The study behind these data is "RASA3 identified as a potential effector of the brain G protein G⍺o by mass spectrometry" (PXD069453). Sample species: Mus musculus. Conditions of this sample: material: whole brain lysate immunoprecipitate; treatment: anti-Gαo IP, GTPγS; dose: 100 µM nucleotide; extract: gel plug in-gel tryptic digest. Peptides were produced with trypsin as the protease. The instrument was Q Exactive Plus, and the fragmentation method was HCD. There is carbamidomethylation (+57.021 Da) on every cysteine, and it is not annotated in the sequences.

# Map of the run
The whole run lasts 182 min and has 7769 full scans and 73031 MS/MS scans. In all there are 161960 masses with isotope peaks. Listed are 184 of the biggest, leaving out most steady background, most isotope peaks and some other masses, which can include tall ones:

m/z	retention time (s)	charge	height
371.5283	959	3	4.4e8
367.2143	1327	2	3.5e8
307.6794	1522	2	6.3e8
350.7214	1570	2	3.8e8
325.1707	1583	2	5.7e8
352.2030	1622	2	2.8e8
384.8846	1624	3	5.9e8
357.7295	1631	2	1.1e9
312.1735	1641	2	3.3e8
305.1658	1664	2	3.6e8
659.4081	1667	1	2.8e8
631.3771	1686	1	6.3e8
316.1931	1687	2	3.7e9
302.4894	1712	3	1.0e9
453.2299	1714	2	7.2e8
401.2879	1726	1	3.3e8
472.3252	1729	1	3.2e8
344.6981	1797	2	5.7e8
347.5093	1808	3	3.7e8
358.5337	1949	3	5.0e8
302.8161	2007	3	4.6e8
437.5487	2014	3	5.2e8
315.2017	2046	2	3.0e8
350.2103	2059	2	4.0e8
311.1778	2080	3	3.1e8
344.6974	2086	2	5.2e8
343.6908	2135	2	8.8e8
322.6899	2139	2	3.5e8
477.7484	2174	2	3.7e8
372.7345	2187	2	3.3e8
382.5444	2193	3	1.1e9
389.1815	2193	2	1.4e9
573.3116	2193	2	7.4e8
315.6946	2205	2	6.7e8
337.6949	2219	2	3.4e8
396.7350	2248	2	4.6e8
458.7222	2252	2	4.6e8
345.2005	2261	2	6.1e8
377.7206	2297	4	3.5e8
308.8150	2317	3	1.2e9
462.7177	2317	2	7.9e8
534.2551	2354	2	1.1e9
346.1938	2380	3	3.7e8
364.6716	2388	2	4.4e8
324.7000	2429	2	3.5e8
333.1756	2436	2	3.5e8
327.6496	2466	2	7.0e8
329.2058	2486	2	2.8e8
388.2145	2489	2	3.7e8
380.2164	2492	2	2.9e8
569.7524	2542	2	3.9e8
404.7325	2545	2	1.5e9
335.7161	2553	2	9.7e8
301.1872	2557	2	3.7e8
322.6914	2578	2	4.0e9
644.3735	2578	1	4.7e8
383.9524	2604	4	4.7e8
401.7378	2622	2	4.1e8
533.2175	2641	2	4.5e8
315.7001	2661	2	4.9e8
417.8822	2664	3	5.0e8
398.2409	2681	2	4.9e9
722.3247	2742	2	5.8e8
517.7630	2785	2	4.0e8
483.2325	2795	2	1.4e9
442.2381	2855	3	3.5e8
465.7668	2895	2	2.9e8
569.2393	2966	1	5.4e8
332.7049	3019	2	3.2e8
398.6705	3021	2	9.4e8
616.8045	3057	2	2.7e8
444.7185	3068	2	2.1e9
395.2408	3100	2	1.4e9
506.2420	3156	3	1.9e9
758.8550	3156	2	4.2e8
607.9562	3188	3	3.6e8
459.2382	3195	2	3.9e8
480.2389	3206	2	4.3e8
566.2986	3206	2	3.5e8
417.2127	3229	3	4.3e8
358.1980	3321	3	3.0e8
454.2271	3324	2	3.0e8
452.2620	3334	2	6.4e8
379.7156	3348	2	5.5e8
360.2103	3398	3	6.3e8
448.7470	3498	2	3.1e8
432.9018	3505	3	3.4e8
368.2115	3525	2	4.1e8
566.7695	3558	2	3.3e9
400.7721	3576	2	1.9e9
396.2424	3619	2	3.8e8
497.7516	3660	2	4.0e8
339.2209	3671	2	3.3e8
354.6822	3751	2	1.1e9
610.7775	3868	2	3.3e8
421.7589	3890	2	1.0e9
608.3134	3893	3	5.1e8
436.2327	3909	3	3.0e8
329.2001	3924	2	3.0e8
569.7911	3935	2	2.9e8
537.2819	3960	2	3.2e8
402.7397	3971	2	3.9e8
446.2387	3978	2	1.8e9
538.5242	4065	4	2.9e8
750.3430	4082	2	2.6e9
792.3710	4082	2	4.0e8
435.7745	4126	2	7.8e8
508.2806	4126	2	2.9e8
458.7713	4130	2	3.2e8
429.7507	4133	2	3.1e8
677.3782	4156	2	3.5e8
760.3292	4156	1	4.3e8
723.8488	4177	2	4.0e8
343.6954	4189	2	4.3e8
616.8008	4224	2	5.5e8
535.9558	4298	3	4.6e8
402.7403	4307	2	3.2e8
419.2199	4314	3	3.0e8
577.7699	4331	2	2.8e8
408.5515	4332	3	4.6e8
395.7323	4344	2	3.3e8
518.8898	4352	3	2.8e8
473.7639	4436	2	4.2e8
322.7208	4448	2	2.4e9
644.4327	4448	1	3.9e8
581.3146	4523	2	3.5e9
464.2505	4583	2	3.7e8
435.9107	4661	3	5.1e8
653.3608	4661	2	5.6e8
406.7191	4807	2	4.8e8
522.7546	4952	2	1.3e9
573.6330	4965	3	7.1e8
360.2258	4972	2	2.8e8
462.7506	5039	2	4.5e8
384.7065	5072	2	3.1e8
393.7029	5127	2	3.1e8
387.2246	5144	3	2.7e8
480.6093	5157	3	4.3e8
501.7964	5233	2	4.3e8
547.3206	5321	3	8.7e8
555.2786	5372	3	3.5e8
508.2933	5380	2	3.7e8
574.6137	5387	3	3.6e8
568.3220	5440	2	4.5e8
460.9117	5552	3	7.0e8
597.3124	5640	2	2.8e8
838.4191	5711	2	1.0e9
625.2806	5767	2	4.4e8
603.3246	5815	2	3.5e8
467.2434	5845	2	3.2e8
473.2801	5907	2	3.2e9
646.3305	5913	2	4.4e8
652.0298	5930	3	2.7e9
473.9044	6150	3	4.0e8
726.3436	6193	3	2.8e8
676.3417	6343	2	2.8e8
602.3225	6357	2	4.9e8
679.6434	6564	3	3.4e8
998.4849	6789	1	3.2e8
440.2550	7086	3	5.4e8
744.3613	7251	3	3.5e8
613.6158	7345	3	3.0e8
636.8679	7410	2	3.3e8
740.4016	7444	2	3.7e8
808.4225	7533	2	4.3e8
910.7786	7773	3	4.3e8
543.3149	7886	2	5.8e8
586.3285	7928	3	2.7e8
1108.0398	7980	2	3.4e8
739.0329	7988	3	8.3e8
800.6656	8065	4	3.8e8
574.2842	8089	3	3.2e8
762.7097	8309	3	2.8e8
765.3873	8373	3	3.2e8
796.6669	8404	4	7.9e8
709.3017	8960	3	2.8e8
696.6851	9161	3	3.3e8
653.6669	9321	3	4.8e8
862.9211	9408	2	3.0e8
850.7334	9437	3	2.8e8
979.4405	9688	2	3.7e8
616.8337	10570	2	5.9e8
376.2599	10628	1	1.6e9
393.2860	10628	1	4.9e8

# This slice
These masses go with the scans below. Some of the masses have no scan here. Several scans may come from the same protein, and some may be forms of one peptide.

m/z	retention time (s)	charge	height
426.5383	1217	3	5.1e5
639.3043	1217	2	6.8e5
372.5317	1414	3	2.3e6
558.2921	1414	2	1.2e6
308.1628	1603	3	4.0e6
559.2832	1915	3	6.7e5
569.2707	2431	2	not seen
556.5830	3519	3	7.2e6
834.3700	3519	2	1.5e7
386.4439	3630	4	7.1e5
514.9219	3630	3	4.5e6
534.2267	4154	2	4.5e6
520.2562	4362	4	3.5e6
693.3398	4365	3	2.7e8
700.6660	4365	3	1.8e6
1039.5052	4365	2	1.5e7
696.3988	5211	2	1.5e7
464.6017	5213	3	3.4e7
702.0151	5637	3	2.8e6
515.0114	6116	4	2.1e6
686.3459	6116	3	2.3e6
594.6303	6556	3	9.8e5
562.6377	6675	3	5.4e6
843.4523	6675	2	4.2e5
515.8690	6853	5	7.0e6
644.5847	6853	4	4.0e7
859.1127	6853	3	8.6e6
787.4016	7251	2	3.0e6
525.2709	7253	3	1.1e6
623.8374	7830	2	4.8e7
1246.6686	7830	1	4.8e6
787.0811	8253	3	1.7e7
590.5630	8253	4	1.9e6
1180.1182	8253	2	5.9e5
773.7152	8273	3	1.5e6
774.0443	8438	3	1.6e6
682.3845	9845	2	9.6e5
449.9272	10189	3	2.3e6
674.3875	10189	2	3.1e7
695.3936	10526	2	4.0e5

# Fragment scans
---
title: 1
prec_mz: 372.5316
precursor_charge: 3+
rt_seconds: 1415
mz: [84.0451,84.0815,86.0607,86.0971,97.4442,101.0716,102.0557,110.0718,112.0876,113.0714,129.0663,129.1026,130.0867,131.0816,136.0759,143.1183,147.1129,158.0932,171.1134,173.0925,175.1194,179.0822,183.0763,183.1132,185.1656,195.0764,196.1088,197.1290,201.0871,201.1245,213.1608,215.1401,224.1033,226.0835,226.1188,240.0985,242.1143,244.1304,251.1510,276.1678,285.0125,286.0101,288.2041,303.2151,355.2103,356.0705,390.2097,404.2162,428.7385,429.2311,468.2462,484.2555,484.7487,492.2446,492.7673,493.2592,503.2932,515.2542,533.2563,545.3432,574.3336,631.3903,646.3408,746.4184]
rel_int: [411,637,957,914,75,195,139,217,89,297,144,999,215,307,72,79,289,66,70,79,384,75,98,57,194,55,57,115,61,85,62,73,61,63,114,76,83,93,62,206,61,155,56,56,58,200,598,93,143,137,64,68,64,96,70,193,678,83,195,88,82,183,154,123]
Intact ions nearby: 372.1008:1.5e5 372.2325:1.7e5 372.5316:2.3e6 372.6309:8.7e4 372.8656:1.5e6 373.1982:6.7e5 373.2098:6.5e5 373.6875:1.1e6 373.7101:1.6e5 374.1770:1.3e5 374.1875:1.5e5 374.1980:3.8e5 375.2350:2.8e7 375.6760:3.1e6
Rank 1: [+42.0106]-AQQDKLNTR - 90%
Ion assignments:
175.1194 y1
276.1678 y2
390.2097 y3
503.2932 y4
631.3903 y5
746.4184 y6
242.1143 b2
158.0932 y1-NH3
428.7385 y7-H2O 2+
429.2311 y7-NH3 2+
492.7673 y8-H2O 2+
493.2592 y8-NH3 2+
224.1033 b2-H2O
86.0607 a1
84.0451 immonium Q-NH3
84.0815 immonium K-NH3
86.0971 immonium L/I
101.0716 immonium Q
112.0876 immonium R-NH3

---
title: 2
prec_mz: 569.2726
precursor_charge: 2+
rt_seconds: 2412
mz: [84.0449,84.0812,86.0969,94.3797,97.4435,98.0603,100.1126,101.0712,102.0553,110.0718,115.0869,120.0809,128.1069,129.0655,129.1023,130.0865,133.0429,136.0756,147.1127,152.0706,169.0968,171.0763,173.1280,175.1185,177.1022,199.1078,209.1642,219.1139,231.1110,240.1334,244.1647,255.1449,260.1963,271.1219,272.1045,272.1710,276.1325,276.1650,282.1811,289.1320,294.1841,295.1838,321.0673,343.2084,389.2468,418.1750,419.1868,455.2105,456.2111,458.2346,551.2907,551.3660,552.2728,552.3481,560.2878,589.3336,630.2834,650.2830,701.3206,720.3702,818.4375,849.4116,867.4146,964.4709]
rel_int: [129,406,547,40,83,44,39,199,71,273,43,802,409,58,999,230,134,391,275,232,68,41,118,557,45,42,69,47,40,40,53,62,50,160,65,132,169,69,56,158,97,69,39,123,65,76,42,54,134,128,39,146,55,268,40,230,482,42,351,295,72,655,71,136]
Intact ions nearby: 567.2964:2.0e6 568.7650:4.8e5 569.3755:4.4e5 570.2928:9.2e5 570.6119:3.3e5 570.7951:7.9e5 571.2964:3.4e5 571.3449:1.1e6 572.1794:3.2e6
Rank 1: CKEMAELTR - 99%
Ion assignments:
175.1185 y1
276.1650 y2
389.2468 y3
589.3336 y5
720.3702 y6
849.4116 y7
289.1320 b2
418.1750 b3
271.1219 b2-H2O
272.1045 b2-NH3
133.0429 a1
84.0449 immonium E-H2O
84.0812 immonium K-NH3
86.0969 immonium L/I
102.0553 immonium E

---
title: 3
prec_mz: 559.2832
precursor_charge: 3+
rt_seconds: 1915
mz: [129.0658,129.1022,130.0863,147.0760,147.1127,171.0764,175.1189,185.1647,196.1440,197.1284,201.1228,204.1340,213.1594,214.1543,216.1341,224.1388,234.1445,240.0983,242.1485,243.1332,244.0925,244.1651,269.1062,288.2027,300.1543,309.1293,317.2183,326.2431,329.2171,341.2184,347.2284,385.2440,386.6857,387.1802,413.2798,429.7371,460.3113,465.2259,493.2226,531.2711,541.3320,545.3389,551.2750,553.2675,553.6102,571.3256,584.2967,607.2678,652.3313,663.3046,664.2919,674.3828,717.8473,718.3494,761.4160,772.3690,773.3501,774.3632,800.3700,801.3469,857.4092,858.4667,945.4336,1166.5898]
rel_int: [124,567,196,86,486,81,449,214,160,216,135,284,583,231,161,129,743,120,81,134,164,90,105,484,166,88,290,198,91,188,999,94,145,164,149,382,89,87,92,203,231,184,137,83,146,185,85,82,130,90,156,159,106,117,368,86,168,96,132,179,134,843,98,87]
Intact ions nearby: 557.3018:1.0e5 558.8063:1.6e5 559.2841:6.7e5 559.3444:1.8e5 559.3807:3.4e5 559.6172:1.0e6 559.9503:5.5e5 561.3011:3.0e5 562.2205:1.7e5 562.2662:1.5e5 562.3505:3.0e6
Rank 1: QLMHNGHPSEKEIR - 99%
Ion assignments:
175.1189 y1
288.2027 y2
545.3389 y4
674.3828 y5
761.4160 y6
858.4667 y7
429.7371 y7 2+
1166.5898 y10
652.3313 y11 2+
717.8473 y12 2+
242.1485 b2
224.1388 b2-H2O
493.2226 b4-NH3
607.2678 b5-NH3
663.3046 b6-H2O
664.2919 b6-NH3
801.3469 b7-NH3
214.1543 a2
553.6102 parent-NH3 3+
309.1293 internal HNG
718.3494 y12 2+ isotope

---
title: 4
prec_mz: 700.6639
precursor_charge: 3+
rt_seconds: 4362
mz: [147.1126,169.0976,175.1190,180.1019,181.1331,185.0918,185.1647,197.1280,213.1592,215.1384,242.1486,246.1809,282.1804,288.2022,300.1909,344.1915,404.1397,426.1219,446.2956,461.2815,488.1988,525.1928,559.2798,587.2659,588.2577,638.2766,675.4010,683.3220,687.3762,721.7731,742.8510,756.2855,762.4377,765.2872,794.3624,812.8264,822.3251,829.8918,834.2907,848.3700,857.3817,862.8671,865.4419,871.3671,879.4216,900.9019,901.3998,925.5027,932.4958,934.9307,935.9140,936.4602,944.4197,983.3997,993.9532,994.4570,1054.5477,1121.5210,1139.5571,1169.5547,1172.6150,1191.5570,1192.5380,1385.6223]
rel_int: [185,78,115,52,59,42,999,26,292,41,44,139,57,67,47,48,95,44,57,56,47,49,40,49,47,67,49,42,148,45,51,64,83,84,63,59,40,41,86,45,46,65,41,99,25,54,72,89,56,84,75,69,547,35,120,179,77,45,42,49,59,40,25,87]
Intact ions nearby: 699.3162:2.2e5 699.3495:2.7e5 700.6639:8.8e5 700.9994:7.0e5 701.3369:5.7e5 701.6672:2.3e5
Rank 1: IVSSNDVGHDEYSTQSLVK + a sodium ion in place of a proton (+21.982 Da) (site open) - 90%
Ion assignments:
147.1126 y1
246.1809 y2
446.2956 y4
675.4010 y6
762.4377 y7
925.5027 y8
1054.5477 y9
1169.5547 y10
857.3817 y15 2+
900.9019 y16 2+
944.4197 y17 2+
993.9532 y18 2+
213.1592 b2
300.1909 b3
638.2766 b6
794.3624 b8
588.2577 b11 2+
871.3671 b16 2+
215.1384 y4-NH3 2+
848.3700 y15-H2O 2+
935.9140 y17-NH3 2+
282.1804 b3-H2O
862.8671 b16-NH3 2+
185.1647 a2
426.1219 internal SSND[+21.9819]
901.3998 y16 2+ isotope
994.4570 y18 2+ isotope

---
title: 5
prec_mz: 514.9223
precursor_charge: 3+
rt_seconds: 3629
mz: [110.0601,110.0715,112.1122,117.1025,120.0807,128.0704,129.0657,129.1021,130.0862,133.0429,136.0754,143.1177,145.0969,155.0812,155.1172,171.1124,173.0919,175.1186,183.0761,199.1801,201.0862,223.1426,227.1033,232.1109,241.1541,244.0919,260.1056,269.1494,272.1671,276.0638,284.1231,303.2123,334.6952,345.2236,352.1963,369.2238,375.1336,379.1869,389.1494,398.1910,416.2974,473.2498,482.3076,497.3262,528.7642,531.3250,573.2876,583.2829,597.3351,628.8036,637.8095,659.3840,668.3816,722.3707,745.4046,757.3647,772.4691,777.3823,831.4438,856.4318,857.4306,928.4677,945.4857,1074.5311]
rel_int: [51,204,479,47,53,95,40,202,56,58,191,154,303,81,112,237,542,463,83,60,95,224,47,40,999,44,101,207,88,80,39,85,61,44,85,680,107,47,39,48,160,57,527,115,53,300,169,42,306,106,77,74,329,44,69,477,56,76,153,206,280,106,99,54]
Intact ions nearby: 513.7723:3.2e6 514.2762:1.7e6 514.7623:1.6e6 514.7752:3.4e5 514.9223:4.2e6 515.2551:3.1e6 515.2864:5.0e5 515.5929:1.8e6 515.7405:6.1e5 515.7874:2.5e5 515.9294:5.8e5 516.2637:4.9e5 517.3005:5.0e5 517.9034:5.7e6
Rank 1: [+26.0157]-ELEAENYHDIKR - 85%
Ion assignments:
175.1186 y1
303.2123 y2
416.2974 y3
531.3250 y4
668.3816 y5
334.6952 y5 2+
831.4438 y6
945.4857 y7
473.2498 y7 2+
1074.5311 y8
573.2876 y9 2+
637.8095 y10 2+
269.1494 b2
398.1910 b3
928.4677 y7-NH3
528.7642 y8-H2O 2+
628.8036 y10-H2O 2+
128.0704 a1
241.1541 a2
110.0715 immonium H
136.0754 immonium Y

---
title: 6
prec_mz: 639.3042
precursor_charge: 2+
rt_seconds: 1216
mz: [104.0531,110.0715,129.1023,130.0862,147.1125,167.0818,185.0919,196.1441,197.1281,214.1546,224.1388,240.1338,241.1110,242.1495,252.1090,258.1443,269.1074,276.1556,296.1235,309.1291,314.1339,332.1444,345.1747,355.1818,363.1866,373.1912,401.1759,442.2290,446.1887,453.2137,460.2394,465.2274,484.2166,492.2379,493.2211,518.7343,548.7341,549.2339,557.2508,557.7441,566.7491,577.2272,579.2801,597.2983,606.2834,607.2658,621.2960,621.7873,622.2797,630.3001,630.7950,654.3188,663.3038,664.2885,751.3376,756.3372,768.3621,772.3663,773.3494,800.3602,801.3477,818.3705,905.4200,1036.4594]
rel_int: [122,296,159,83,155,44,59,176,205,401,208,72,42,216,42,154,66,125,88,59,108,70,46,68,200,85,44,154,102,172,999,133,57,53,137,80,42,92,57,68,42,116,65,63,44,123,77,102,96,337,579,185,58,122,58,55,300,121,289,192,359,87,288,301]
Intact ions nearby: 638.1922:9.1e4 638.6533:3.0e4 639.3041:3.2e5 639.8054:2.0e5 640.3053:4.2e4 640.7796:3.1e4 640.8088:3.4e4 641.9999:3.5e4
Against scan 3, the neutral mass is about 398.23 Da lighter. Shared peaks include scan 3's b2. Moved by the same mass, divided by the ion's charge: that scan's y5 to 276.1556 (y2 here), y6 to 363.1866 (y3 here), y7 to 460.2394 (y4 here), y10 to 768.3621 (y7 here), y11 2+ to 453.2137 (y8 2+ here).
Rank 1: QLMHNGHPSEK - 99%
Ion assignments:
147.1125 y1
276.1556 y2
363.1866 y3
460.2394 y4
597.2983 y5
654.3188 y6
768.3621 y7
905.4200 y8
453.2137 y8 2+
1036.4594 y9
518.7343 y9 2+
242.1495 b2
373.1912 b3
818.3705 b7
129.1023 y1-H2O
130.0862 y1-NH3
258.1443 y2-H2O
345.1747 y3-H2O
442.2290 y4-H2O
751.3376 y7-NH3
224.1388 b2-H2O
355.1818 b3-H2O
492.2379 b4-H2O
493.2211 b4-NH3
606.2834 b5-H2O
607.2658 b5-NH3
663.3038 b6-H2O
664.2885 b6-NH3
800.3602 b7-H2O
801.3477 b7-NH3
401.1759 b7-NH3 2+
557.2508 b10-H2O 2+
557.7441 b10-NH3 2+
214.1546 a2
630.3001 parent-H2O 2+
630.7950 parent-NH3 2+
167.0818 internal PS-H2O
185.0919 internal PS
241.1110 internal MH-CO
252.1090 internal HN
269.1074 internal MH
296.1235 internal PSE-H2O
309.1291 internal HNG
314.1339 internal PSE
446.1887 internal HNGH
104.0531 immonium M
110.0715 immonium H

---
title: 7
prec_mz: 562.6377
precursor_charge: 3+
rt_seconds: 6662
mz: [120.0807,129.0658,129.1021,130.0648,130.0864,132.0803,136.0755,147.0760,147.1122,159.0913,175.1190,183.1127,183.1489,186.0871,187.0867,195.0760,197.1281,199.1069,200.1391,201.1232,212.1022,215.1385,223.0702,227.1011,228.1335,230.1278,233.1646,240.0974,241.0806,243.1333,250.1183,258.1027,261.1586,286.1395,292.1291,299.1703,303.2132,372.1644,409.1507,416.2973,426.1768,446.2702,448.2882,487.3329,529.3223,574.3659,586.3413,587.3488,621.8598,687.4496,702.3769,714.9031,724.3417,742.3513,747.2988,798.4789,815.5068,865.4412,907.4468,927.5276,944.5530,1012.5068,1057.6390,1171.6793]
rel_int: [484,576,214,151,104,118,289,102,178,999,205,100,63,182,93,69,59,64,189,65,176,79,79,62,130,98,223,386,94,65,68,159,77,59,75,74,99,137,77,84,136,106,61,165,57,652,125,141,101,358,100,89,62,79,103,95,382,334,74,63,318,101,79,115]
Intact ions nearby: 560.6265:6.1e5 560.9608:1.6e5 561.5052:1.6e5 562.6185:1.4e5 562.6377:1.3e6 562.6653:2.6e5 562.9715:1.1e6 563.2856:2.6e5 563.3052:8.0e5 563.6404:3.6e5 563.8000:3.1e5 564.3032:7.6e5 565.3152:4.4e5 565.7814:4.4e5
Rank 1: EQWANLEQLSAIRK - 99%
Ion assignments:
147.1122 y1
303.2132 y2
416.2973 y3
487.3329 y4
574.3659 y5
687.4496 y6
815.5068 y7
944.5530 y8
1057.6390 y9
529.3223 y9 2+
1171.6793 y10
586.3413 y10 2+
621.8598 y11 2+
714.9031 y12 2+
742.3513 b6
129.1021 y1-H2O
130.0864 y1-NH3
200.1391 y3-NH3 2+
798.4789 y7-NH3
927.5276 y8-NH3
240.0974 b2-H2O
241.0806 b2-NH3
426.1768 b3-H2O
724.3417 b6-H2O
183.1127 internal LS-H2O
186.0871 internal AN
201.1232 internal LS
215.1385 internal LE-CO
228.1335 internal NL
243.1333 internal LE
299.1703 internal ANL
372.1644 internal WAN
159.0913 immonium W

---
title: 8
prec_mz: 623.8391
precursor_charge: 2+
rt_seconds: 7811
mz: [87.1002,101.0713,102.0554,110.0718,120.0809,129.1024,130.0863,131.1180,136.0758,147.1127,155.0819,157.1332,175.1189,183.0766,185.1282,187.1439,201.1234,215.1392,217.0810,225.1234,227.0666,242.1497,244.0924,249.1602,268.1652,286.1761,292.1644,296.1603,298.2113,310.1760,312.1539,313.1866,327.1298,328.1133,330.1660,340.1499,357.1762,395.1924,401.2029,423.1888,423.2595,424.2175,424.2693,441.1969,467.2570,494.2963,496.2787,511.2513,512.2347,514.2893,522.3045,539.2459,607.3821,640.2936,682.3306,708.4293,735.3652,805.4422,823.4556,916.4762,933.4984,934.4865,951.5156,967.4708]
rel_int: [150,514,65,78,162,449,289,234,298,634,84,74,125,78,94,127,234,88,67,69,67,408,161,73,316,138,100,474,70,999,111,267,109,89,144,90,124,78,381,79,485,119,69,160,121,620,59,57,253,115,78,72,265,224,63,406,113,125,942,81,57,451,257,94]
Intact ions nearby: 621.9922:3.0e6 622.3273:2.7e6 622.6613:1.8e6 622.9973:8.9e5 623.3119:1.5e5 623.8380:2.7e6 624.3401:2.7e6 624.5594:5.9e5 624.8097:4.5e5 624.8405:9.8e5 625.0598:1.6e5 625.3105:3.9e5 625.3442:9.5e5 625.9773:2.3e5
Rank 1: [-17.0265]-QALQDTLALYK - 99%
Ion assignments:
147.1127 y1
310.1760 y2
423.2595 y3
494.2963 y4
607.3821 y5
708.4293 y6
823.4556 y7
951.5156 y8
183.0766 b2
296.1603 b3
424.2175 b4
539.2459 b5
640.2936 b6
129.1024 y1-H2O
130.0863 y1-NH3
292.1644 y2-H2O
805.4422 y7-H2O
933.4984 y8-H2O
934.4865 y8-NH3
467.2570 y8-H2O 2+
735.3652 b7-H2O
155.0819 a2
268.1652 a3
511.2513 a5
157.1332 internal AL-CO
185.1282 internal AL
187.1439 internal TL-CO
215.1392 internal TL
217.0810 internal DT
242.1497 internal LQ
244.0924 internal QD
286.1761 internal TLA
298.2113 internal LAL
312.1539 internal DTL-H2O
313.1866 internal ALQ
330.1660 internal DTL
357.1762 internal LQD
401.2029 internal DTLA
101.0713 immonium Q
136.0758 immonium Y

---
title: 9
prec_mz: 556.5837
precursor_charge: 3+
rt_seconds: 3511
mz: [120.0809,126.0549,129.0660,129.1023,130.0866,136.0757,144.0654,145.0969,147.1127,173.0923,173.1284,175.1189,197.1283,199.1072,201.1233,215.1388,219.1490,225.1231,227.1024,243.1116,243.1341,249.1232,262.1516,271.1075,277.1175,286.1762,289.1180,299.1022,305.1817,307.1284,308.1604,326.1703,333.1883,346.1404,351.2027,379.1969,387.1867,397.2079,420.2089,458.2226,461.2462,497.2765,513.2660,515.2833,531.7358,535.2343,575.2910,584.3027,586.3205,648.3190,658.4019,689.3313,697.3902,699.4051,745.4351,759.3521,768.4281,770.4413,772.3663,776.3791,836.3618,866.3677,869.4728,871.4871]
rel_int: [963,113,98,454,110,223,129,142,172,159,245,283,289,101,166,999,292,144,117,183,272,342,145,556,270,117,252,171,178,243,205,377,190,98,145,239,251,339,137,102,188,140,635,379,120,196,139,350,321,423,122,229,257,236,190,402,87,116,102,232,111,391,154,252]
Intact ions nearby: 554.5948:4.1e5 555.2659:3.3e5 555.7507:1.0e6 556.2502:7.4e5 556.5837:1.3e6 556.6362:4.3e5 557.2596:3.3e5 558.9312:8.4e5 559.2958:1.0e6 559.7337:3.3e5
Rank 1: FESLEPEM[+15.9949]NNQASR - 99%
Ion assignments:
175.1189 y1
262.1516 y2
333.1883 y3
461.2462 y4
575.2910 y5
689.3313 y6
836.3618 y7
531.7358 y9 2+
277.1175 b2
772.3663 y7-CH4SO
346.1404 b3-H2O
249.1232 a2
120.0809 immonium F

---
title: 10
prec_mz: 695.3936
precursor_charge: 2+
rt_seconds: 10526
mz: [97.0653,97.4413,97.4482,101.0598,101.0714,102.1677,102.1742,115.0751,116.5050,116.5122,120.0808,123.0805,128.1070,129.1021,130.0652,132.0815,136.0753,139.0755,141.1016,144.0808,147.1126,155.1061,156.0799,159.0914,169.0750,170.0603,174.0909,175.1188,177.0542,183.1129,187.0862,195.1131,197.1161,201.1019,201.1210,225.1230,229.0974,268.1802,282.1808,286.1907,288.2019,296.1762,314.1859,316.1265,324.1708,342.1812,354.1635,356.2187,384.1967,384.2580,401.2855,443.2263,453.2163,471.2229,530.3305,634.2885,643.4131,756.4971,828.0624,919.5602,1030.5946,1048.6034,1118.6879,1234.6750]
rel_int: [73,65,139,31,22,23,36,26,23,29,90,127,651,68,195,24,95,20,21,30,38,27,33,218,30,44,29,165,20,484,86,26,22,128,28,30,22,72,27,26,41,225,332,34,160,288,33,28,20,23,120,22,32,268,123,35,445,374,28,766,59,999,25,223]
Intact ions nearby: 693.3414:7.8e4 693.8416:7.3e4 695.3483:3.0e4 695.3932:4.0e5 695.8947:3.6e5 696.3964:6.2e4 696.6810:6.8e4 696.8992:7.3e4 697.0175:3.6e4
Rank 1: [+42.0106]-LWEYLLELLR - 80%
Ion assignments:
175.1188 y1
288.2019 y2
401.2855 y3
530.3305 y4
643.4131 y5
756.4971 y6
919.5602 y7
1048.6034 y8
1234.6750 y9
342.1812 b2
471.2229 b3
634.2885 b4
384.2580 y3-NH3
1030.5946 y8-H2O
324.1708 b2-H2O
453.2163 b3-H2O
128.1070 a1
314.1859 a2
443.2263 a3
316.1265 internal WE
356.2187 internal LLE
136.0753 immonium Y
159.0914 immonium W

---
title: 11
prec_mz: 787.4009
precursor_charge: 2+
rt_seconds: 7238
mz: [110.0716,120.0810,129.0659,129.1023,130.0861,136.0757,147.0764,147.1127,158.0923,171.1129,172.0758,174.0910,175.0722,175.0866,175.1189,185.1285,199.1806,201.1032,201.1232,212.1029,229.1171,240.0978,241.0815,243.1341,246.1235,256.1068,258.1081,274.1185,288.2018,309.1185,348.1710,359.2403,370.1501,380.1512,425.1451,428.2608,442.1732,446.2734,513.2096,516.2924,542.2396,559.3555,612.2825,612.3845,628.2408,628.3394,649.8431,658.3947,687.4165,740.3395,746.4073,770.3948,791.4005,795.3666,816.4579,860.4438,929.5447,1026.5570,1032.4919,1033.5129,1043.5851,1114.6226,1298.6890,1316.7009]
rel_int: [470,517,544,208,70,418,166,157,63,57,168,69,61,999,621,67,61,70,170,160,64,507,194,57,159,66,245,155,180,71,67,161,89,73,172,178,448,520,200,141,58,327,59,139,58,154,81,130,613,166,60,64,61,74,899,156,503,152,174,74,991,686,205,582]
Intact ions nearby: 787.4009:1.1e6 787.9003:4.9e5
Rank 1: EQW[+15.9949]ANLEQLSAIR - 90%
Ion assignments:
175.1189 y1
288.2018 y2
359.2403 y3
446.2734 y4
559.3555 y5
687.4165 y6
816.4579 y7
929.5447 y8
1043.5851 y9
1114.6226 y10
1316.7009 y11
258.1081 b2
158.0923 y1-NH3
428.2608 y4-H2O
1026.5570 y9-NH3
1298.6890 y11-H2O
649.8431 y11-H2O 2+
240.0978 b2-H2O
241.0815 b2-NH3
442.1732 b3-H2O
513.2096 b4-H2O
628.2408 b5-NH3
740.3395 b6-H2O
185.1285 internal AI
201.1232 internal LS
243.1341 internal LE
246.1235 internal W[+15.9949]A-CO
274.1185 internal W[+15.9949]A

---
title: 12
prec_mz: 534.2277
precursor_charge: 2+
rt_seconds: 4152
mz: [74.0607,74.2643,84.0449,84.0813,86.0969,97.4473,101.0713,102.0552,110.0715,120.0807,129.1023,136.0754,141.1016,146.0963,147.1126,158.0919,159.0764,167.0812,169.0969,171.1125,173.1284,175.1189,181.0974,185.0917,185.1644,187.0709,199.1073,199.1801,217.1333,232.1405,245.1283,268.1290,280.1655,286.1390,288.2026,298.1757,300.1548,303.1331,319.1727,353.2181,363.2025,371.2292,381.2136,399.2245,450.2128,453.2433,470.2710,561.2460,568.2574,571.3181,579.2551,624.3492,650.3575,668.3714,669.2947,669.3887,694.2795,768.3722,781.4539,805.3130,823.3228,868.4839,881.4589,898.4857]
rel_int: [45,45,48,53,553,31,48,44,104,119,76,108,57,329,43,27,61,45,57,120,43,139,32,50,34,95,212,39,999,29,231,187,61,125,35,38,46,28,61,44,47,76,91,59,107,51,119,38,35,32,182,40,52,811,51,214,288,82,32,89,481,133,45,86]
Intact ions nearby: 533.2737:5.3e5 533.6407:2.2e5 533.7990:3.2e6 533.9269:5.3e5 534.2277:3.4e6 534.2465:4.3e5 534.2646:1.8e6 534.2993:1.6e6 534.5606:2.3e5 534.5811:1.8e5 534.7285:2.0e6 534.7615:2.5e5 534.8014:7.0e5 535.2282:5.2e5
Rank 1: [+26.0157]-AFEDEMSGR - 75%
Ion assignments:
175.1189 y1
232.1405 y2
319.1727 y3
450.2128 y4
579.2551 y5
694.2795 y6
823.3228 y7
245.1283 b2
158.0919 y1-NH3
561.2460 y5-H2O
805.3130 y7-H2O
217.1333 a2
84.0449 immonium E-H2O
102.0552 immonium E
120.0807 immonium F

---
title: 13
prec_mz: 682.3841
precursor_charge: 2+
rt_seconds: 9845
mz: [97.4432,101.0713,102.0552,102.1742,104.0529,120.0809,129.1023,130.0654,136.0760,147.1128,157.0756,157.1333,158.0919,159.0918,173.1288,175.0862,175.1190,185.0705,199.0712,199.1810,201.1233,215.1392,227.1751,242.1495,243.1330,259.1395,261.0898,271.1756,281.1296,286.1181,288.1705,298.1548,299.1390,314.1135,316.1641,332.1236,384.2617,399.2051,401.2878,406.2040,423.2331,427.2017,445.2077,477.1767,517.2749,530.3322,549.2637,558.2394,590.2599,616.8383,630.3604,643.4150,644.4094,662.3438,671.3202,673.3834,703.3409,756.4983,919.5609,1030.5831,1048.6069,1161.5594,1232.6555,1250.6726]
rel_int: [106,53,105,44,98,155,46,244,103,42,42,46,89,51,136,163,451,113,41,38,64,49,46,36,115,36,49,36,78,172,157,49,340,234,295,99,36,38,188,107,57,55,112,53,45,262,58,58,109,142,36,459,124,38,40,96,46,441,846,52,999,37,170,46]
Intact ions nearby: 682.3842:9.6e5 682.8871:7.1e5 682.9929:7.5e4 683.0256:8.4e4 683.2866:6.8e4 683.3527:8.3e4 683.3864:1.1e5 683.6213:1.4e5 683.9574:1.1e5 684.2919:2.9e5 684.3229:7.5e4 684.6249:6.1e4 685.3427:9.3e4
Rank 1: LW[+15.9949]EYLLELLR - 90%
Ion assignments:
175.1190 y1
401.2878 y3
530.3322 y4
643.4150 y5
756.4983 y6
919.5609 y7
1048.6069 y8
1250.6726 y9
316.1641 b2
445.2077 b3
158.0919 y1-NH3
271.1756 y2-NH3
384.2617 y3-NH3
1030.5831 y8-H2O
1232.6555 y9-H2O
616.8383 y9-H2O 2+
298.1548 b2-H2O
427.2017 b3-H2O
590.2599 b4-H2O
703.3409 b5-H2O
288.1705 a2
673.3834 parent-H2O 2+
199.1810 internal LL-CO
215.1392 internal LE-CO
227.1751 internal LL
243.1330 internal LE
314.1135 internal W[+15.9949]E-H2O
332.1236 internal W[+15.9949]E
102.0552 immonium E
136.0760 immonium Y
159.0918 immonium W

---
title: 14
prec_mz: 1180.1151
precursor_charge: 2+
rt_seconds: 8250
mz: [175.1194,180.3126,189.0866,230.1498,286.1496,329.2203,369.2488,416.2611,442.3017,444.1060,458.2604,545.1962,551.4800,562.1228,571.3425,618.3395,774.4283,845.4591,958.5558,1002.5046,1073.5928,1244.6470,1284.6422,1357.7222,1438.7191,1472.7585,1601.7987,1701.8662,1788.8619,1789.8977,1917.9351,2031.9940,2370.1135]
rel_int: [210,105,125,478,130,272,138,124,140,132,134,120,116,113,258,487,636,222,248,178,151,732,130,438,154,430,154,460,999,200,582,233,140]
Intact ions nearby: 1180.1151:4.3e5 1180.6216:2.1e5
Rank 1: TKVIESTQDLGNDLAGVMALQR - 99%
Ion assignments:
175.1194 y1
416.2611 y3
618.3395 y5
774.4283 y7
845.4591 y8
958.5558 y9
1073.5928 y10
1244.6470 y12
1357.7222 y13
1472.7585 y14
1701.8662 y16
1788.8619 y17
1917.9351 y18
230.1498 b2
329.2203 b3
442.3017 b4
571.3425 b5
1002.5046 b9
286.1496 y2-NH3
189.0866 internal ST

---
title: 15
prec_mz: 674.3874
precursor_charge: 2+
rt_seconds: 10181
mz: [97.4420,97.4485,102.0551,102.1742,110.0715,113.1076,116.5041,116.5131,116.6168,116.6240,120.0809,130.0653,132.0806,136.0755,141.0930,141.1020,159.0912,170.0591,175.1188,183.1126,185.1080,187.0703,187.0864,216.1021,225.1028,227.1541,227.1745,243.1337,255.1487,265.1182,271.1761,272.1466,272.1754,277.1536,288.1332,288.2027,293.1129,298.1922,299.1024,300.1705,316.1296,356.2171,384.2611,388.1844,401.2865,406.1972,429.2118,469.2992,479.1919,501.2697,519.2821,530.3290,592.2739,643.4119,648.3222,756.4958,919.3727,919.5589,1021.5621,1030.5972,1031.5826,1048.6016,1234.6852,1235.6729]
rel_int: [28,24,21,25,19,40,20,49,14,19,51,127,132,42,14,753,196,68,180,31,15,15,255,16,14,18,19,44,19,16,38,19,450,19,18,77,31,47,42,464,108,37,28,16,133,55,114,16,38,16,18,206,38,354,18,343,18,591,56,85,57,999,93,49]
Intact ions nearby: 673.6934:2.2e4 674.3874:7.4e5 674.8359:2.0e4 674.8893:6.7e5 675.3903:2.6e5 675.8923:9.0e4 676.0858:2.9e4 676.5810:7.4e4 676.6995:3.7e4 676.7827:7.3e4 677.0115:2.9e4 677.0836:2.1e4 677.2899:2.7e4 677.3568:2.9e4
Compared with scan 13, the neutral mass is about 15.99 Da lighter. The peaks in common include scan 13's y1, y3, y4, y5, y6, y7 and y8. Shifted by that mass: that scan's b2 to 300.1705, b3 to 429.2118, y9 to 1234.6852.
Rank 1: LWEYLLELLR - 99%
Ion assignments:
175.1188 y1
288.2027 y2
401.2865 y3
530.3290 y4
643.4119 y5
756.4958 y6
919.5589 y7
1048.6016 y8
1234.6852 y9
300.1705 b2
429.2118 b3
592.2739 b4
271.1761 y2-NH3
384.2611 y3-NH3
1030.5972 y8-H2O
1031.5826 y8-NH3
272.1754 a2
227.1745 internal LL
243.1337 internal LE
265.1182 internal EY-CO
277.1536 internal YL
288.1332 internal WE-CO
293.1129 internal EY
316.1296 internal WE
356.2171 internal LLE
388.1844 internal EYL-H2O
406.1972 internal EYL
469.2992 internal LLEL
479.1919 internal WEY
519.2821 internal EYLL
102.0551 immonium E
136.0755 immonium Y
159.0912 immonium W

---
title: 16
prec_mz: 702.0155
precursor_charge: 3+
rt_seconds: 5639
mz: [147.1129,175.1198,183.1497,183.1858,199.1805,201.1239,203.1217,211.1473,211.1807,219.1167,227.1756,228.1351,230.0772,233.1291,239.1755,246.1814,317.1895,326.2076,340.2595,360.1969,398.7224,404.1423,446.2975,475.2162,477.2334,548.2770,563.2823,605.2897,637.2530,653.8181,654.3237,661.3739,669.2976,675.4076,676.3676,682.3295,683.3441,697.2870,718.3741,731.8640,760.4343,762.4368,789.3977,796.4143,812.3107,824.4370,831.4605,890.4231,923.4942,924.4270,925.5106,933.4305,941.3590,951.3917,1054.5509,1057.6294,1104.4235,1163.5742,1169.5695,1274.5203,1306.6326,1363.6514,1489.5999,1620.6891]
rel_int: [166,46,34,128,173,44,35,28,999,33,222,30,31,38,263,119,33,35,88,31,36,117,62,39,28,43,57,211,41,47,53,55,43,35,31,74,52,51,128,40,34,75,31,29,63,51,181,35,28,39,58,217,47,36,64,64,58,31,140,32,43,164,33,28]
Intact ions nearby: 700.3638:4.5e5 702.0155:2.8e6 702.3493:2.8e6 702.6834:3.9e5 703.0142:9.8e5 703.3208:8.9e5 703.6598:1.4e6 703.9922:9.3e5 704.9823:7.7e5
Against scan 4, the neutral mass is about 4.05 Da heavier. The peaks in common include scan 4's y1, y2, y4, y6, y7, y9 and y10.
Rank 1: [+26.0157]-IVSSNDVGHDEYSTQSLVK - 80%
Ion assignments:
147.1129 y1
246.1814 y2
446.2975 y4
675.4076 y6
762.4368 y7
1054.5509 y9
1169.5695 y10
1306.6326 y11
653.8181 y11 2+
1363.6514 y12
682.3295 y12 2+
731.8640 y13 2+
933.4305 y17 2+
239.1755 b2
326.2076 b3
924.4270 y17-H2O 2+
211.1807 a2
201.1239 internal SL
230.0772 internal ND
404.1423 internal SSND
654.3237 y11 2+ isotope

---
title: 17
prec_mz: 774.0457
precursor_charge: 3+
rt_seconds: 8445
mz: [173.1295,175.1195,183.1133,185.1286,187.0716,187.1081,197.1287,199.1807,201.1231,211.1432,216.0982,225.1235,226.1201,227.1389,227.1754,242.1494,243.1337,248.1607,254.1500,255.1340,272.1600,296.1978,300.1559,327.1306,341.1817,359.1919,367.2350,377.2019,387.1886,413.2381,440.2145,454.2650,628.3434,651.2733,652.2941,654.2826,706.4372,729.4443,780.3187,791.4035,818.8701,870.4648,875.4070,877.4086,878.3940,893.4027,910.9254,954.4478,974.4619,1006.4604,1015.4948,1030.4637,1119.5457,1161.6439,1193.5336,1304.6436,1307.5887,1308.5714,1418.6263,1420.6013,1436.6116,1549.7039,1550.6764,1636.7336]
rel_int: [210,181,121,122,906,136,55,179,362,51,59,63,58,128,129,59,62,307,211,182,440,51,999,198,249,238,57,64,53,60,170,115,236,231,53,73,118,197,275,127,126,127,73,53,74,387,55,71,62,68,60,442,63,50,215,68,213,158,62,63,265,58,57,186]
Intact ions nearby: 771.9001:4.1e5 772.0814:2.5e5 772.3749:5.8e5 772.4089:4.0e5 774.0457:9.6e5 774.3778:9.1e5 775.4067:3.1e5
Rank 1: DALLSALSIQ[+0.9840]NYHLECNETK - 80%; else DALLSALSIQN[+0.9840]YHLECNETK - 20%
The doubt is over which residue is modified.
Ion assignments (top candidate):
248.1607 y2
377.2019 y3
651.2733 y5
780.3187 y6
893.4027 y7
1030.4637 y8
1193.5336 y9
1307.5887 y10
654.2826 y10 2+
1436.6116 y11
1549.7039 y12
1636.7336 y13
818.8701 y13 2+
875.4070 y14 2+
910.9254 y15 2+
954.4478 y16 2+
187.0716 b2
300.1559 b3
413.2381 b4
359.1919 y3-H2O
1418.6263 y11-H2O
272.1600 a3
173.1295 internal LS-CO
183.1133 internal LS-H2O
185.1286 internal AL
199.1807 internal LL-CO
201.1231 internal LS
227.1754 internal LL
243.1337 internal IQ[+0.9840]

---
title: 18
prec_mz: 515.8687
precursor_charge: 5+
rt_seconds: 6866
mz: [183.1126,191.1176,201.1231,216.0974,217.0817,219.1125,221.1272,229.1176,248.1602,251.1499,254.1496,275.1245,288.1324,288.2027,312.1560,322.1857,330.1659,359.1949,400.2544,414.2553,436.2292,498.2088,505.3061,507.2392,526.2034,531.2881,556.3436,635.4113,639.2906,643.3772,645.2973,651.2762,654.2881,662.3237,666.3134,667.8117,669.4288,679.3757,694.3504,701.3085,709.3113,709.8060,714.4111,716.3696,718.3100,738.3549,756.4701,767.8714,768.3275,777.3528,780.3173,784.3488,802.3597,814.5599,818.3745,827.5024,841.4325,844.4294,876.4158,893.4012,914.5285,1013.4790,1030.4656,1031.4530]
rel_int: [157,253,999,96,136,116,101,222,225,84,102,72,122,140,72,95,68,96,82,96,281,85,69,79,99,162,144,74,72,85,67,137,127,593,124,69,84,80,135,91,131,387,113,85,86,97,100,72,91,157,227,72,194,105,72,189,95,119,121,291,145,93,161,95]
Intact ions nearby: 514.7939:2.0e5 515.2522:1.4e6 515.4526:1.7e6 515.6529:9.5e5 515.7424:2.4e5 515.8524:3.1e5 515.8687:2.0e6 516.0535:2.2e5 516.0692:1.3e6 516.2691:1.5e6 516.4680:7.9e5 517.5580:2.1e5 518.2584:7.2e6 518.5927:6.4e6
Rank 1: KKDALLSALSIQNYHLECNETK - 99%
Ion assignments:
248.1602 y2
651.2762 y5
780.3173 y6
893.4012 y7
1030.4656 y8
654.2881 y10 2+
718.3100 y11 2+
818.3745 y13 2+
556.3436 b5
669.4288 b6
827.5024 b8
414.2553 b8 2+
359.1949 y3-H2O
709.3113 y11-H2O 2+
709.8060 y11-NH3 2+
505.3061 b10-H2O 2+
Likely co-fragmented peptide: GTFASLSELHCDKLHVDPENFR (5+), giving y2 322.1857, y3 436.2292, y5 662.3237, y6 777.3528, y7 876.4158, y8 1013.4790

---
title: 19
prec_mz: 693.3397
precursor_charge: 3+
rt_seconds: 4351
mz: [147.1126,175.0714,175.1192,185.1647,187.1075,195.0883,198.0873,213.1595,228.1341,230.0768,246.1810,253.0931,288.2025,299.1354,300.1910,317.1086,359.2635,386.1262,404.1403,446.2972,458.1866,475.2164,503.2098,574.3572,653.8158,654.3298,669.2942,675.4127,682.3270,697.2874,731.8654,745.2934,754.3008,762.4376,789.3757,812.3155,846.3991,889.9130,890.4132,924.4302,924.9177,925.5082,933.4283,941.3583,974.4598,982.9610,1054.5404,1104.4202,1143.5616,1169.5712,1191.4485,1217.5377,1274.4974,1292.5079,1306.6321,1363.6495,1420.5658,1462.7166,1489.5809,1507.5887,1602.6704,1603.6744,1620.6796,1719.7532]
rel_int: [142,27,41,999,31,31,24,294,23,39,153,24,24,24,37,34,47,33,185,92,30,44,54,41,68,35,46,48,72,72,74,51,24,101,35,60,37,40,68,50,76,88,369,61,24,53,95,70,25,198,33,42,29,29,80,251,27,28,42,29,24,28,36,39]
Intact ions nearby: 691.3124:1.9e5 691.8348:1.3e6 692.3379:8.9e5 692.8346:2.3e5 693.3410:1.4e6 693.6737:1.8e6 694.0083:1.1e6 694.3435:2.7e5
Against scan 4, the neutral mass is about 21.97 Da lighter. Recurring here: scan 4's y1, y2, y4, y6, y7, y8, y9 and y10. Moved by the same mass, divided by the ion's charge: that scan's y15 2+ to 846.3991, y16 2+ to 889.9130, y17 2+ to 933.4283, y18 2+ to 982.9610.
Rank 1: IVSSNDVGHDEYSTQSLVK - 99%
Ion assignments:
147.1126 y1
246.1810 y2
359.2635 y3
446.2972 y4
574.3572 y5
675.4127 y6
762.4376 y7
925.5082 y8
1054.5404 y9
1169.5712 y10
1306.6321 y11
653.8158 y11 2+
1363.6495 y12
682.3270 y12 2+
1462.7166 y13
731.8654 y13 2+
789.3757 y14 2+
846.3991 y15 2+
889.9130 y16 2+
933.4283 y17 2+
982.9610 y18 2+
213.1595 b2
300.1910 b3
1719.7532 b16
924.4302 y17-H2O 2+
924.9177 y17-NH3 2+
974.4598 y18-NH3 2+
185.1647 a2
175.0714 internal SS
187.1075 internal VS
195.0883 internal GH
230.0768 internal ND
253.0931 internal HD
317.1086 internal SND
404.1403 internal SSND
890.4132 y16 2+ isotope

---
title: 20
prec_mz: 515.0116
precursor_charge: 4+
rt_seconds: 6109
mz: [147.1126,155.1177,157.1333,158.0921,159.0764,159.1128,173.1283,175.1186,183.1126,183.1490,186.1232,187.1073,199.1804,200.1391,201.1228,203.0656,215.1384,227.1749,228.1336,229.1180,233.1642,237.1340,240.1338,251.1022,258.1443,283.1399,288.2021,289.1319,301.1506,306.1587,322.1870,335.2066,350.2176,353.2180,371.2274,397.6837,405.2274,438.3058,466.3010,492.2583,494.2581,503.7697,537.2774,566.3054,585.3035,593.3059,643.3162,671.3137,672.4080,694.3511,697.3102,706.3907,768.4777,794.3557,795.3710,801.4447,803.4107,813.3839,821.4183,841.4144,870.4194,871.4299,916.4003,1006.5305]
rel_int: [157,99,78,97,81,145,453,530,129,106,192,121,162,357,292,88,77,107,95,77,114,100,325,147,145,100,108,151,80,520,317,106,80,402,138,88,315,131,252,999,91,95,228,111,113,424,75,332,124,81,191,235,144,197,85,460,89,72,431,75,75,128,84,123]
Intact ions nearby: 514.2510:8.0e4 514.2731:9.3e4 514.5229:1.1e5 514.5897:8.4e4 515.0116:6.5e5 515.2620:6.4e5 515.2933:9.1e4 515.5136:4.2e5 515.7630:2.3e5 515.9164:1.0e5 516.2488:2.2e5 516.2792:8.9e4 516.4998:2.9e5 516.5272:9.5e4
Rank 1: EKILSSDDYGKDLTSVMR - 99%
Ion assignments:
175.1186 y1
306.1587 y2
405.2274 y3
492.2583 y4
593.3059 y5
706.3907 y6
821.4183 y7
1006.5305 y9
503.7697 y9 2+
585.3035 y10 2+
258.1443 b2
371.2274 b3
158.0921 y1-NH3
289.1319 y2-NH3
803.4107 y7-H2O
240.1338 b2-H2O
353.2180 b3-H2O
466.3010 b4-H2O
870.4194 b8-H2O
159.1128 internal SV-CO
173.1283 internal LS-CO
183.1126 internal LS-H2O
186.1232 internal GK
187.1073 internal SV
199.1804 internal IL-CO
201.1228 internal LS
203.0656 internal SD
215.1384 internal LT
227.1749 internal IL
229.1180 internal DL
301.1506 internal GKD

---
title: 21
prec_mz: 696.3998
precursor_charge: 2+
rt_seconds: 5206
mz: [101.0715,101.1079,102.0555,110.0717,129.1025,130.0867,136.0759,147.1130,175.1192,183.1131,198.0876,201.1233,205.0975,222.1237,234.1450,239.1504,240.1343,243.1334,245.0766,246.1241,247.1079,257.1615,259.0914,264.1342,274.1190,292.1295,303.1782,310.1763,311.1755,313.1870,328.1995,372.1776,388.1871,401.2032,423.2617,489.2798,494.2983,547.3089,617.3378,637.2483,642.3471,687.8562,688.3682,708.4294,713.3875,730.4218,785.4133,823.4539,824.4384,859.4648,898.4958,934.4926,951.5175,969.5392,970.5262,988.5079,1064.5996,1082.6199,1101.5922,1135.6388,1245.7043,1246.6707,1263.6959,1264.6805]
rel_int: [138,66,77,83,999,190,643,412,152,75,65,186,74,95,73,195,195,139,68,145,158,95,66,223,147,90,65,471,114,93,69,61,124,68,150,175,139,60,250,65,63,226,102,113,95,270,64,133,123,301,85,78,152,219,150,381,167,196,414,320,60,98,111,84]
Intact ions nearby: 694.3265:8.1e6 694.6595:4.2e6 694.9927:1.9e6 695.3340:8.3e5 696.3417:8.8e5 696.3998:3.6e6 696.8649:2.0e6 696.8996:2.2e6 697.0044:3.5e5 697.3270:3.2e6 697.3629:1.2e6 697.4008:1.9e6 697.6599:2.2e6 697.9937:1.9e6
Against scan 8, the neutral mass is about 145.12 Da heavier. The peaks in common include that scan's y1, y2, y3, y4, y6, y7 and y8. Moved by the same mass: scan 8's b2 to 328.1995 (b3 here), b6 to 785.4133 (b7 here).
Rank 1: KQALQDTLALYK - 99%
Ion assignments:
147.1130 y1
310.1763 y2
423.2617 y3
494.2983 y4
708.4294 y6
823.4539 y7
951.5175 y8
1064.5996 y9
1135.6388 y10
1263.6959 y11
257.1615 b2
328.1995 b3
785.4133 b7
898.4958 b8
969.5392 b9
1082.6199 b10
129.1025 y1-H2O
130.0867 y1-NH3
934.4926 y8-NH3
1246.6707 y11-NH3
239.1504 b2-H2O
240.1343 b2-NH3
311.1755 b3-NH3
101.1079 a1
313.1870 internal QAL
401.2032 internal DTLA
101.0715 immonium Q
136.0759 immonium Y

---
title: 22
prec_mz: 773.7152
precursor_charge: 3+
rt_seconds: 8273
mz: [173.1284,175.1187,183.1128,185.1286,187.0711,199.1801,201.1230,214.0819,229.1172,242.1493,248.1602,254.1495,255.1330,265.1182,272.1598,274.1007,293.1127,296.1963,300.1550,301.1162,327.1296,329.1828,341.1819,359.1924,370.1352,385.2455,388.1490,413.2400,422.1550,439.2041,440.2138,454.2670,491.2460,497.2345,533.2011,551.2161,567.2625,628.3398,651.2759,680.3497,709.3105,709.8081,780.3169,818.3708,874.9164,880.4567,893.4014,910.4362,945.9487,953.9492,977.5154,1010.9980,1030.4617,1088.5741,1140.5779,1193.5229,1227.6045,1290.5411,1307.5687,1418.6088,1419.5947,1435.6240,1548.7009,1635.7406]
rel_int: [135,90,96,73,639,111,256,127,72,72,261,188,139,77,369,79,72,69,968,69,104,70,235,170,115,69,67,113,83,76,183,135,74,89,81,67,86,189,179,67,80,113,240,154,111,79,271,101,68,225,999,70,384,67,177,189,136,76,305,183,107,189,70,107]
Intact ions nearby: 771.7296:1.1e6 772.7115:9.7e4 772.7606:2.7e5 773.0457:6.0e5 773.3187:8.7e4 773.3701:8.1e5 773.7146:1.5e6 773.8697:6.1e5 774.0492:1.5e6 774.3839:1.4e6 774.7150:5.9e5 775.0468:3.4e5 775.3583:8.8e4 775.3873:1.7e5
Compared with scan 18, this peptide measures about 256.18 Da lighter. Shared peaks include scan 18's y2, y5, y6, y7, y8 and y13 2+. Moved by the same mass: that scan's b5 to 300.1550 (b3 here), b6 to 413.2400 (b4 here).
Rank 1: DALLSALSIQNYHLECNETK - 99%
Ion assignments:
248.1602 y2
491.2460 y4
651.2759 y5
780.3169 y6
893.4014 y7
1030.4617 y8
1193.5229 y9
1307.5687 y10
1435.6240 y11
1548.7009 y12
1635.7406 y13
818.3708 y13 2+
874.9164 y14 2+
910.4362 y15 2+
953.9492 y16 2+
187.0711 b2
300.1550 b3
413.2400 b4
359.1924 y3-H2O
1290.5411 y10-NH3
1418.6088 y11-NH3
709.3105 y11-H2O 2+
709.8081 y11-NH3 2+
272.1598 a3
385.2455 a4
173.1284 internal LS-CO
183.1128 internal LS-H2O
185.1286 internal AL
201.1230 internal LS
242.1493 internal IQ
329.1828 internal SIQ

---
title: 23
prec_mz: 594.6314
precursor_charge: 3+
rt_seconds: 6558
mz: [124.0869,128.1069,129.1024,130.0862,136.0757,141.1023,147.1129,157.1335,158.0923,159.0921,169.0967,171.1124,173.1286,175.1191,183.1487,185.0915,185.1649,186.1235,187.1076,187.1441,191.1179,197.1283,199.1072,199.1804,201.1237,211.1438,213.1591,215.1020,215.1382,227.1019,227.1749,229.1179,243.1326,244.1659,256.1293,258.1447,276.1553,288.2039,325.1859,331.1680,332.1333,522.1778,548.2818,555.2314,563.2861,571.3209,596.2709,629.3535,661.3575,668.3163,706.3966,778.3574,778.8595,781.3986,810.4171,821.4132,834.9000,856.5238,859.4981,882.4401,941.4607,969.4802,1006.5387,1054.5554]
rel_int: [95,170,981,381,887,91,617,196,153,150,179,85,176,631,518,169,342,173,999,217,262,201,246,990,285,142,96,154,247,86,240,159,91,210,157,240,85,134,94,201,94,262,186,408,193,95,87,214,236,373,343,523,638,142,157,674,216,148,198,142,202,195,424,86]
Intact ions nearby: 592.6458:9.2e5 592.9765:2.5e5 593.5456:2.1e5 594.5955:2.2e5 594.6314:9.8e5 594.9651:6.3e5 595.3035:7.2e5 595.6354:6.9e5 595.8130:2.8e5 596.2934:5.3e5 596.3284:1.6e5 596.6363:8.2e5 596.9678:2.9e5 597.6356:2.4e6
Rank 1: ILSSD[-18.0106]DYGKDLTSVMR - 10%; else ILSSDD[-18.0106]YGKDLTSVMR - 10%; else ILSS[-18.0106]DDYGKDLTSVMR - 10%; else ILS[-18.0106]SDDYGKDLTSVMR - 10%
The doubt is over which residue is modified.
Ion assignments (top candidate):
175.1191 y1
706.3966 y6
821.4132 y7
1006.5387 y9
778.3574 y14 2+
834.9000 y15 2+
227.1749 b2
158.0923 y1-NH3
199.1804 a2
136.0757 immonium Y
778.8595 y14 2+ isotope

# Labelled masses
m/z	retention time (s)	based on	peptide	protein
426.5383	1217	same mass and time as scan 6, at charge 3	QLMHNGHPSEK	Sptbn1
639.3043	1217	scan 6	QLMHNGHPSEK	Sptbn1
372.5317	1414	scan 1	[+42.0106]-AQQDKLNTR	Sptbn1
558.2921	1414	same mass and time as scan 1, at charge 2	[+42.0106]-AQQDKLNTR	Sptbn1
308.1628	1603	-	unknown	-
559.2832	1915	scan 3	QLMHNGHPSEKEIR	Sptbn1
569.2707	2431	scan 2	CKEMAELTR	Sptbn1
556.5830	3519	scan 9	FESLEPEM[+15.9949]NNQASR	Sptbn1
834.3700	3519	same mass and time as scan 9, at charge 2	FESLEPEM[+15.9949]NNQASR	Sptbn1
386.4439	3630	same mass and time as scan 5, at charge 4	[+26.0157]-ELEAENYHDIKR	Sptbn1
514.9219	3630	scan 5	[+26.0157]-ELEAENYHDIKR	Sptbn1
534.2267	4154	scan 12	[+26.0157]-AFEDEMSGR (uncertain)	Sptbn1, if the peptide is right
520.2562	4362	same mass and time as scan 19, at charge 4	IVSSNDVGHDEYSTQSLVK	Sptbn1
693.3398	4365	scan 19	IVSSNDVGHDEYSTQSLVK	Sptbn1
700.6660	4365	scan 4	IVSSNDVGHDEYSTQSLVK and a sodium ion in place of a proton (+21.982 Da), position not fixed by the fragments	Sptbn1
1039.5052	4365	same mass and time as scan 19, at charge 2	IVSSNDVGHDEYSTQSLVK	Sptbn1
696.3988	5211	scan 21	KQALQDTLALYK	Sptbn1
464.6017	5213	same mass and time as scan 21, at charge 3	KQALQDTLALYK	Sptbn1
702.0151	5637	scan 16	[+26.0157]-IVSSNDVGHDEYSTQSLVK (uncertain)	Sptbn1, if the peptide is right
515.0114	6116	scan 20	EKILSSDDYGKDLTSVMR	Sptbn1
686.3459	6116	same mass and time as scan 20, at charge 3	EKILSSDDYGKDLTSVMR	Sptbn1
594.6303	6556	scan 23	ILSSD[-18.0106]DYGKDLTSVMR (only a guess)	Sptbn1, if the peptide is right
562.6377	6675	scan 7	EQWANLEQLSAIRK	Sptbn1
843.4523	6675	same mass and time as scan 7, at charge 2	EQWANLEQLSAIRK	Sptbn1
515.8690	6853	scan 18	KKDALLSALSIQNYHLECNETK	Sptbn1
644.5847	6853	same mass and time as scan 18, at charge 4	KKDALLSALSIQNYHLECNETK	Sptbn1
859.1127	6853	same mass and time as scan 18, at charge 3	KKDALLSALSIQNYHLECNETK	Sptbn1
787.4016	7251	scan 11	EQW[+15.9949]ANLEQLSAIR	Sptbn1
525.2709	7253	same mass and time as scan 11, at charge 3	EQW[+15.9949]ANLEQLSAIR	Sptbn1
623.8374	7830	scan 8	[-17.0265]-QALQDTLALYK	Sptbn1
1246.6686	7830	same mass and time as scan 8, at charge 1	[-17.0265]-QALQDTLALYK	Sptbn1
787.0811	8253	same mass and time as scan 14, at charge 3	TKVIESTQDLGNDLAGVMALQR	Sptbn1
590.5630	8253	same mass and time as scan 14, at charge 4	TKVIESTQDLGNDLAGVMALQR	Sptbn1
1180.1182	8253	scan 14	TKVIESTQDLGNDLAGVMALQR	Sptbn1
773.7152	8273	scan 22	DALLSALSIQNYHLECNETK	Sptbn1
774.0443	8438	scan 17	DALLSALSIQ[+0.9840]NYHLECNETK (site uncertain)	Sptbn1
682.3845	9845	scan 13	LW[+15.9949]EYLLELLR	Sptbn1
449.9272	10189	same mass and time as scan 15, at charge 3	LWEYLLELLR	Sptbn1
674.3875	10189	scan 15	LWEYLLELLR	Sptbn1
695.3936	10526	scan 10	[+42.0106]-LWEYLLELLR (uncertain)	Sptbn1, if the peptide is right

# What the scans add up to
- Scans 1, 2, 3, 4, 5, 6, 7, 8, 9, 11, 13, 14, 15, 17, 18, 19, 20, 21 and 22: 16 peptides of Spectrin beta chain, non-erythrocytic 1 (Sptbn1, Q62261). These scans cover residues 487-498, 509-518, 658-675, 724-737, 766-784, 831-839, 842-853, 891-904, 914-936, 947-968 and 975-996 of its 2363 residues. Scans 10, 12, 16 and 23 may belong here too.